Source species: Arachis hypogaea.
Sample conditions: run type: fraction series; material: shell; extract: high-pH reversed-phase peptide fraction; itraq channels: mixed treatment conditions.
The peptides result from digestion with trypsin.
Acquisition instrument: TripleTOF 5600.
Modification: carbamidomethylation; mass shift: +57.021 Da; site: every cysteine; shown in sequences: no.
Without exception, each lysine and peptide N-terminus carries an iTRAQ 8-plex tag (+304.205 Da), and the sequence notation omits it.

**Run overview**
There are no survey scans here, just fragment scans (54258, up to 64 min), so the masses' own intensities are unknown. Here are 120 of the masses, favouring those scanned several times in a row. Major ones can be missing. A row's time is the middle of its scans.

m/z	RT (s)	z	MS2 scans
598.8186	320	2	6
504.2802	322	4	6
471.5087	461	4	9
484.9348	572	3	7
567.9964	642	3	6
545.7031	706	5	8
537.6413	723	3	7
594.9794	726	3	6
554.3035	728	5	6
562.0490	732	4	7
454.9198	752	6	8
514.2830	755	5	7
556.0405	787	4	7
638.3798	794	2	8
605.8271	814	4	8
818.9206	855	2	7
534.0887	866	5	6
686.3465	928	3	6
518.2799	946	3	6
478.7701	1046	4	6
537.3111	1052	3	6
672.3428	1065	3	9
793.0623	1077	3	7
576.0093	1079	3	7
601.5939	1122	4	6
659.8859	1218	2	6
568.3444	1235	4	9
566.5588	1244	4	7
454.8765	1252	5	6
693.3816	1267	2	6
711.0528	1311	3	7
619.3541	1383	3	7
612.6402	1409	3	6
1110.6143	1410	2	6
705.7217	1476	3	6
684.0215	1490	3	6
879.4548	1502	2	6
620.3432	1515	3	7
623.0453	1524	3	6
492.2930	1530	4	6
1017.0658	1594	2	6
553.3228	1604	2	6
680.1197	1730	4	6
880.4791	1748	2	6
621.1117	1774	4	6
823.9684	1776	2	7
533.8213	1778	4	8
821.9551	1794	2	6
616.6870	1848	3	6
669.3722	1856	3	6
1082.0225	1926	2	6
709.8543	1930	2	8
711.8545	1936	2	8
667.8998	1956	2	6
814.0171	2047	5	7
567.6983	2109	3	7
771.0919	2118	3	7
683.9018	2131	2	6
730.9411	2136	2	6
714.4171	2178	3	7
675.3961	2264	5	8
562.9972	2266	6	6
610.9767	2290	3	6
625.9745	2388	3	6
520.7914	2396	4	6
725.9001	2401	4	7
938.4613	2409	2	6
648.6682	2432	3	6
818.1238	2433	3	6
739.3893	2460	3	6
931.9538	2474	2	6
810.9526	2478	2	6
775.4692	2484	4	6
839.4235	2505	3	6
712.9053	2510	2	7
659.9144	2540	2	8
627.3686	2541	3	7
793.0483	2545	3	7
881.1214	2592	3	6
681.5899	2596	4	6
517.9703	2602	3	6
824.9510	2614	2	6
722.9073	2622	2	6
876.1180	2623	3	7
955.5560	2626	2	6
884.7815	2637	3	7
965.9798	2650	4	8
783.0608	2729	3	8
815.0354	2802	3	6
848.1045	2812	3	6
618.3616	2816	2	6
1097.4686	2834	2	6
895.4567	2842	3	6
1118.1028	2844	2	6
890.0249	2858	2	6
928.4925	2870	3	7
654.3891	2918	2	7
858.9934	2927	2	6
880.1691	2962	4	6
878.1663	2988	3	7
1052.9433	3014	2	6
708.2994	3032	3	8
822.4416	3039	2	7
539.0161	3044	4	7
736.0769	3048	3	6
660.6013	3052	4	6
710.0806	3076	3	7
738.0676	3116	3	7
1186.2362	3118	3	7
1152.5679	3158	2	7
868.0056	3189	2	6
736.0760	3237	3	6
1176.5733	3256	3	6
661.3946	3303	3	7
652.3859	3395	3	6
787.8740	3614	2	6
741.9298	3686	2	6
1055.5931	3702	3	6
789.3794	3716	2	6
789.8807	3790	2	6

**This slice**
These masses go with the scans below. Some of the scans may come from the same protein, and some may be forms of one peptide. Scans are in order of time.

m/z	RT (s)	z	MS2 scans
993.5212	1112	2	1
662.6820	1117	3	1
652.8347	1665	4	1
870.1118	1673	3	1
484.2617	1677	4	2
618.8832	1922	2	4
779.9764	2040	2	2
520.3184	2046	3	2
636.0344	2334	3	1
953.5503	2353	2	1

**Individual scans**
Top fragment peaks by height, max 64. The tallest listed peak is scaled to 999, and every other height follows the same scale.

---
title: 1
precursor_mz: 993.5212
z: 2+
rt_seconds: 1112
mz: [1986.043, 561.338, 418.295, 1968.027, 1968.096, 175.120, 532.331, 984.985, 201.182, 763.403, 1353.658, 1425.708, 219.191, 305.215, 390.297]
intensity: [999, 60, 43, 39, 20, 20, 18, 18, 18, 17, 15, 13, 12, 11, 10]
Best candidate: LNTSSSSLESDSSLVR, probability 90%
Protein: GS catalytic domain-containing protein (Ahy_A02g005534, A0A445E722)
Peak identities: y1 (175.120); y5 (561.338); y7 (763.403); y13 (1353.658); b1 (418.295); b11 (1425.708); parent (1986.043); intact tag (305.215)

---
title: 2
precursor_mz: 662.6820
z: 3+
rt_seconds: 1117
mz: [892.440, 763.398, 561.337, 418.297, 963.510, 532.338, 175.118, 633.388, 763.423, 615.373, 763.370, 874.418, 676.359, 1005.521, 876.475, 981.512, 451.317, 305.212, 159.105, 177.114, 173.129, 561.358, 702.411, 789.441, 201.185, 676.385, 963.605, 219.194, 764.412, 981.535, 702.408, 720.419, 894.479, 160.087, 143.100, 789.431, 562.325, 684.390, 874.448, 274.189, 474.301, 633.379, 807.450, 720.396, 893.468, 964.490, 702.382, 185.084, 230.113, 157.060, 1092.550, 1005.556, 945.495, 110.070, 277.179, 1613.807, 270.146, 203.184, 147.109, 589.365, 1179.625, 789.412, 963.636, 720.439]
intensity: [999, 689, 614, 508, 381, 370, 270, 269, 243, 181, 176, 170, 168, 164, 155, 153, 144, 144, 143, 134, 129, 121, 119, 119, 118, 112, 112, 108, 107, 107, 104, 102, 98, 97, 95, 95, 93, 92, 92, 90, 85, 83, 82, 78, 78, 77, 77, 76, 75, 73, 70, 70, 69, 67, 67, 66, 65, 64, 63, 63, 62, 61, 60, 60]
The same neutral mass as scan 1, at another charge and at about the same time. The peaks in common include that scan's b1, y1, y5 and y7.
Best candidate: LNTSSSSLESDSSLVR, probability 99%
Protein: GS catalytic domain-containing protein (Ahy_A02g005534, A0A445E722)
Peak identities: y1 (175.118); y2 (274.189); y4 (474.301); y5 (561.337); y6 (676.359); y7 (763.398); y8 (892.440); y9 (1005.521); y10 (1092.550); b1 (418.297); b2 (532.338); b3 (633.388); b4 (720.419); b5 (807.450); b6 (894.479); b7 (981.512); y8-H2O (874.418); b3-H2O (615.373); b4-H2O (702.408); b5-H2O (789.441); b6-H2O (876.475); b7-H2O (963.510); b7-NH3 (964.490); intact tag (305.212)

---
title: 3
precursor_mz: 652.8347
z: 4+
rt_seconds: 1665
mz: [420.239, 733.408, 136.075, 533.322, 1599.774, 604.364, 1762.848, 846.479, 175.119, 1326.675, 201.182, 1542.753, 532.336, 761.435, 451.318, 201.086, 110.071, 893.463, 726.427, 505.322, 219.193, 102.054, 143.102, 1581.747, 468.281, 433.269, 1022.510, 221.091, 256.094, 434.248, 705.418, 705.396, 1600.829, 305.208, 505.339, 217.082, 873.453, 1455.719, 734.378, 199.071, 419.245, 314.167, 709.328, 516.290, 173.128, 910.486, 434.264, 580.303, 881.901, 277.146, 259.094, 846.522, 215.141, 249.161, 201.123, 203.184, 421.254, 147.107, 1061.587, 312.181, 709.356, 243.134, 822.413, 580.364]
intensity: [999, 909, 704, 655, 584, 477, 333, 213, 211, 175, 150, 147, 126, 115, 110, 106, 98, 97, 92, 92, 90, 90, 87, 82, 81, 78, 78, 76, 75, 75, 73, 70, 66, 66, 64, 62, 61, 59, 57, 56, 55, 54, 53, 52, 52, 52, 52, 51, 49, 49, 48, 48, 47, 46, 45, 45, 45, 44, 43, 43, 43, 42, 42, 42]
Best candidate: DIAELYGSESSLEAIEEHRR, probability 99%
Protein: GS catalytic domain-containing protein (Ahy_A02g005534, A0A445E722)
Peak identities: y1 (175.119); y3 (468.281); y7 (910.486); y11 (1326.675); y12 (1455.719); y13 (1542.753); y14 (1599.774); y15 (1762.848); b1 (420.239); b2 (533.322); b3 (604.364); b4 (733.408); b5 (846.479); y4-NH3 (580.303); y5-NH3 (709.328); y6-NH3 (822.413); y7-NH3 (893.463); y8-NH3 (1022.510); y14-H2O (1581.747); a2 (505.322); SL-CO internal (173.128); SE-H2O internal (199.071); AE internal (201.086); SL internal (201.123); EL-CO internal (215.141); SE internal (217.082); YG internal (221.091); EL internal (243.134); EE internal (259.094); imm(E) (102.054); imm(H) (110.071); imm(Y) (136.075)

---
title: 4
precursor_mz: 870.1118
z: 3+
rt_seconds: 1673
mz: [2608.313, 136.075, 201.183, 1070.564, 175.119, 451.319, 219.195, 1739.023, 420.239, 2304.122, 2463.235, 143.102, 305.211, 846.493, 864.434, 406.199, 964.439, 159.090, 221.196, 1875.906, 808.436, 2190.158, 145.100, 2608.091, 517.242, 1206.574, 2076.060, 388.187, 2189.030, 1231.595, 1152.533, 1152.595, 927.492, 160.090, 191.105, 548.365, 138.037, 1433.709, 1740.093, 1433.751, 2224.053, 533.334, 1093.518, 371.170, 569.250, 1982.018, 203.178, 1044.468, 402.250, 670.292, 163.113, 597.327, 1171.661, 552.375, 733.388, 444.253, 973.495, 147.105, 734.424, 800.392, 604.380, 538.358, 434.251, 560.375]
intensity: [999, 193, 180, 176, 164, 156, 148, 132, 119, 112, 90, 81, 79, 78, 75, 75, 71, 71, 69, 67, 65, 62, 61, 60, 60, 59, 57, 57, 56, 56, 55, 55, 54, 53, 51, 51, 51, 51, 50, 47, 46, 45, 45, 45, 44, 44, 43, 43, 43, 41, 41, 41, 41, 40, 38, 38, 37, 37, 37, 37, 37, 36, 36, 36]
The same neutral mass as scan 3, at another charge and at about the same time. Shared peaks include scan 3's b1, b5 and y1.
Best candidate: DIAELYGSESSLEAIEEHRR, probability 90%
Protein: GS catalytic domain-containing protein (Ahy_A02g005534, A0A445E722)
Peak identities: y1 (175.119); y4 (597.327); y9 (1152.595); y14 2+ (800.392); y16 (1875.906); b1 (420.239); b5 (846.493); parent-NH3 3+ (864.434); parent (2608.313); imm(Y) (136.075); intact tag (305.211)

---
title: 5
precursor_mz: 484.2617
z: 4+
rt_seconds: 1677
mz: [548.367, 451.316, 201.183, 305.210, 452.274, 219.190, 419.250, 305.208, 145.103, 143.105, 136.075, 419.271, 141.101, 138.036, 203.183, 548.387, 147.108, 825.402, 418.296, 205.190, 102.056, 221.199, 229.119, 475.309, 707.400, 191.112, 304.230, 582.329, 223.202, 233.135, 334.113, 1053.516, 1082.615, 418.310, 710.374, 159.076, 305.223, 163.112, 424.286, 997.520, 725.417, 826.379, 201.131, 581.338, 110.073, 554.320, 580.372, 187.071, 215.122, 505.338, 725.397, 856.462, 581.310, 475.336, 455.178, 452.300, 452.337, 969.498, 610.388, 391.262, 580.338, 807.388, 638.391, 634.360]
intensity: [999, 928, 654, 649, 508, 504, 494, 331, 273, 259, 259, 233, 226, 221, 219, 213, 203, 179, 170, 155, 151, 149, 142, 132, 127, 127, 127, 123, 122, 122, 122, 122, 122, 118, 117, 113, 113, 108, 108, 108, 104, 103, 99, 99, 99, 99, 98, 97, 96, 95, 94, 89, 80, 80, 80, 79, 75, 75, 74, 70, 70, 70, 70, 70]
Best candidate: unassigned

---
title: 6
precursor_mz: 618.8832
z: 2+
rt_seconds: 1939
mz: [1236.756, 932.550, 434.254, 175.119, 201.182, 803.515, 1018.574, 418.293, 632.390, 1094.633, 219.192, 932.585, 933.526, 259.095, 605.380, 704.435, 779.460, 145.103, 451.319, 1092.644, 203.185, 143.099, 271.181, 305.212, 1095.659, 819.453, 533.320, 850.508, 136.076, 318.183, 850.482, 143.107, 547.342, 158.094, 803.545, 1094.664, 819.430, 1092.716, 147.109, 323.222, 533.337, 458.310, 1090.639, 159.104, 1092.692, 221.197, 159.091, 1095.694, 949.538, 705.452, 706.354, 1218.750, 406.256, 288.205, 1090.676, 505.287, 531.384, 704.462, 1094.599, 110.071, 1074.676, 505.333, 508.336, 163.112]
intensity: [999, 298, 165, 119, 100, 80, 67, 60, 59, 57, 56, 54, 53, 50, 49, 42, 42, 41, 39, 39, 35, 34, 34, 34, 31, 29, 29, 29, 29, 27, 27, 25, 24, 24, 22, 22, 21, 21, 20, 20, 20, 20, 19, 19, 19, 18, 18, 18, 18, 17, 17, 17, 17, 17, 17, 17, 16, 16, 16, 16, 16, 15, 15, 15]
Best candidate: EVVFAVLR, probability 99%
Protein: GS catalytic domain-containing protein (Ahy_A02g005534, A0A445E722)
Peak identities: y1 (175.119); y2 (288.205); y4 (458.310); y5 (605.380); y6 (704.435); y7 (803.515); b1 (434.254); b2 (533.320); b3 (632.390); b4 (779.460); b5 (850.508); y1-NH3 (158.094); y2-NH3 (271.181); a1 (406.256); a2 (505.333); parent (1236.756); VFA internal (318.183); intact tag (305.212)

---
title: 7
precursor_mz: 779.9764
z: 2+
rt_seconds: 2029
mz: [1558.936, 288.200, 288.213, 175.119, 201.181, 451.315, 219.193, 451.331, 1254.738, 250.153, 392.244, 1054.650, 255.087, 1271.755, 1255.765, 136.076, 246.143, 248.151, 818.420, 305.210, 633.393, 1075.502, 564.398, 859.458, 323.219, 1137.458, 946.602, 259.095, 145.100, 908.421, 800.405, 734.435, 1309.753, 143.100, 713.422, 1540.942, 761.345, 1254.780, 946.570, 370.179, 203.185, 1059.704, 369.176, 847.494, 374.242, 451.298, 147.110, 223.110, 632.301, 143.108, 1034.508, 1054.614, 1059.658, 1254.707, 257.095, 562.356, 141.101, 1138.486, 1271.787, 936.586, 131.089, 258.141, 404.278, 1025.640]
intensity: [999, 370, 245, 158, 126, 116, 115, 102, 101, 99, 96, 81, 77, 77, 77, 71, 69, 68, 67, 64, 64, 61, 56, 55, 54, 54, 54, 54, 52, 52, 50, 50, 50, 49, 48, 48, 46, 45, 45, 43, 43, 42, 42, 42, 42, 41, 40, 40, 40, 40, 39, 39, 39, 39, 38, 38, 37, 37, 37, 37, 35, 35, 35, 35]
Best candidate: SLGATLVIPDIR, probability 99%
Protein: O-fucosyltransferase family protein (Ahy_B09g094593, A0A444XBP1)
Peak identities: y1 (175.119); y2 (288.200); y10 (1054.614); b1 (392.244); b3 (562.356); b4 (633.393); b5 (734.435); b7 (946.602); b8 (1059.658); b10 (1271.755); intact tag (305.210)

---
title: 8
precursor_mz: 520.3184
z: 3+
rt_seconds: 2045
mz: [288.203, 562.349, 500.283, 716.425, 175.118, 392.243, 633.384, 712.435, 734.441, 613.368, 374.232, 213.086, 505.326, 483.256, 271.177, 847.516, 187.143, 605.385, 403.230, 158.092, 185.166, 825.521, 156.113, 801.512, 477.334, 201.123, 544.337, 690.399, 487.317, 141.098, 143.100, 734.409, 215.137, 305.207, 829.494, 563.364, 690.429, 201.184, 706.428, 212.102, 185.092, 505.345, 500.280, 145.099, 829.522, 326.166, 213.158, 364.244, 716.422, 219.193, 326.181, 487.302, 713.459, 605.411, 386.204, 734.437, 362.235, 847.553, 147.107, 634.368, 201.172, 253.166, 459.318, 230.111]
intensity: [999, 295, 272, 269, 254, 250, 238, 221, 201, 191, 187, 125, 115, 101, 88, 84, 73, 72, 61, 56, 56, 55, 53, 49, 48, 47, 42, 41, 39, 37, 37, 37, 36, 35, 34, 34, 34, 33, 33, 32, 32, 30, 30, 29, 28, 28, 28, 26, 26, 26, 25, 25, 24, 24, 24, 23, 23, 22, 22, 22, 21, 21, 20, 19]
The same neutral mass as scan 7, in a different charge state and at about the same time. The peaks in common include scan 7's b1, b3, b4, b5, y1 and y2.
Best candidate: SLGATLVIPDIR, probability 99%
Protein: O-fucosyltransferase family protein (Ahy_B09g094593, A0A444XBP1)
Peak identities: y1 (175.118); y2 (288.203); y3 (403.230); y4 (500.283); y5 (613.368); y6 (712.435); y7 (825.521); b1 (392.243); b2 (505.326); b3 (562.349); b4 (633.384); b5 (734.437); b6 (847.516); y1-NH3 (158.092); y2-NH3 (271.177); y3-NH3 (386.204); y4-NH3 (483.256); b2-H2O (487.317); b3-H2O (544.337); b5-H2O (716.425); a1 (364.244); a2 (477.334); PD-CO internal (185.092); LV-CO internal (185.166); TL-CO internal (187.143); PD internal (213.086); LV internal (213.158); TL internal (215.137)

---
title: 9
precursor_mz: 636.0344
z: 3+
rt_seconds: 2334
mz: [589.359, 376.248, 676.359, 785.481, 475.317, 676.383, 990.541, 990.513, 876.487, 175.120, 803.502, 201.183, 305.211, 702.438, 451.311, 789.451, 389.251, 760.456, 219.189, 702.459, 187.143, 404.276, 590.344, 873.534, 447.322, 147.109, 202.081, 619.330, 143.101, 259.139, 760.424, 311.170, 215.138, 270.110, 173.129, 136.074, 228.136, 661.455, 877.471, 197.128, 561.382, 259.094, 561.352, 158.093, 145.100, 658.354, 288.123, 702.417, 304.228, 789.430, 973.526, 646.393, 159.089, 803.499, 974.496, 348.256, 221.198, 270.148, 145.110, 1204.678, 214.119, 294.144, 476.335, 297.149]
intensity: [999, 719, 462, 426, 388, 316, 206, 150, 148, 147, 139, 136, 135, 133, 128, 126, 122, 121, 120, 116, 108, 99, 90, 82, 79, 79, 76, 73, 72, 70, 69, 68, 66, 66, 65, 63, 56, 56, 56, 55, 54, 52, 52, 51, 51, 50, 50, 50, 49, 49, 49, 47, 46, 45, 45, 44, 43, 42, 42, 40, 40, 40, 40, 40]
Best candidate: AVNITINSIGTELTR, probability 99%
Protein: V-type proton ATPase subunit (Ahy_A04g017692, A0A444ZQB2)
Peak identities: y1 (175.120); y3 (389.251); y5 (619.330); y6 (676.359); y7 (789.451); y8 (876.487); y9 (990.513); b1 (376.248); b2 (475.317); b3 (589.359); b4 (702.438); b5 (803.499); y1-NH3 (158.093); y2-NH3 (259.139); y6-H2O (658.354); b5-H2O (785.481); a1 (348.256); a2 (447.322); IT-CO internal (187.143); IT-H2O internal (197.128); NS internal (202.081); VN internal (214.119); IT internal (215.138); intact tag (305.211)

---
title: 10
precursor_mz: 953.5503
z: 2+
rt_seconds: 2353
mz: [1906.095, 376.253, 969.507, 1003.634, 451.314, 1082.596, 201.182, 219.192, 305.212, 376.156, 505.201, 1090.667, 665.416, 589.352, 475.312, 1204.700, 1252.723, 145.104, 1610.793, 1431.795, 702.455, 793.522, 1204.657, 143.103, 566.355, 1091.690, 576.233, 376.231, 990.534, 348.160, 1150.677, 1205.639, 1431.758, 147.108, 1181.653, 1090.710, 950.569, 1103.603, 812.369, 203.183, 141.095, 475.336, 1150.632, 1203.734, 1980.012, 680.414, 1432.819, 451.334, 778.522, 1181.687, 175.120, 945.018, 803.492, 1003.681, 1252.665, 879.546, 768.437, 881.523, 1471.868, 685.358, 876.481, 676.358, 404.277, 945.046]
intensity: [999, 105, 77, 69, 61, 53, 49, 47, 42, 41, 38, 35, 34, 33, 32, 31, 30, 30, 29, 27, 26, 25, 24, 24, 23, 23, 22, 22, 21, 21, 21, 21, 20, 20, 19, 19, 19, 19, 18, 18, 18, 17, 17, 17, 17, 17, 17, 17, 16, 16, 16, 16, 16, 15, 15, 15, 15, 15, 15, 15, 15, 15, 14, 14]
The same neutral mass as scan 9, at another charge and at about the same time. Shared peaks include that scan's b2, b3, b4, b5, y1, y6, y8 and y9.
Best candidate: AVNITINSIGTELTR, probability 90%
Protein: V-type proton ATPase subunit (Ahy_A04g017692, A0A444ZQB2)
Peak identities: y1 (175.120); y6 (676.358); y8 (876.481); y9 (990.534); y10 (1103.603); y11 (1204.657); y13 (1431.795); b1 (376.253); b2 (475.312); b3 (589.352); b4 (702.455); b5 (803.492); parent-NH3 2+ (945.046); parent (1906.095); intact tag (305.212)

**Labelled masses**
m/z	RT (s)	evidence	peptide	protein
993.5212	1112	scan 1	LNTSSSSLESDSSLVR	GS catalytic domain-containing protein (A0A445E722)
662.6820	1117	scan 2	LNTSSSSLESDSSLVR	GS catalytic domain-containing protein (A0A445E722)
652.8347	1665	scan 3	DIAELYGSESSLEAIEEHRR	GS catalytic domain-containing protein (A0A445E722)
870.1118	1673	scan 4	DIAELYGSESSLEAIEEHRR	GS catalytic domain-containing protein (A0A445E722)
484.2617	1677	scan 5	unlabelled	-
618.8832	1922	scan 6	EVVFAVLR	GS catalytic domain-containing protein (A0A445E722)
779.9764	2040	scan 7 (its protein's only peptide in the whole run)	SLGATLVIPDIR	O-fucosyltransferase family protein (A0A444XBP1) (rests on one peptide)
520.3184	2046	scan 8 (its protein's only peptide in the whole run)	SLGATLVIPDIR	O-fucosyltransferase family protein (A0A444XBP1) (rests on one peptide)
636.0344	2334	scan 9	AVNITINSIGTELTR	V-type proton ATPase subunit (A0A444ZQB2)
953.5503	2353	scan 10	AVNITINSIGTELTR	V-type proton ATPase subunit (A0A444ZQB2)

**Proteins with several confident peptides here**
- Scans 1, 2, 3, 4 and 6: 3 peptides of GS catalytic domain-containing protein (Ahy_A02g005534, A0A445E722). These scans cover residues 59-78, 331-338 and 386-401 of its 828 residues.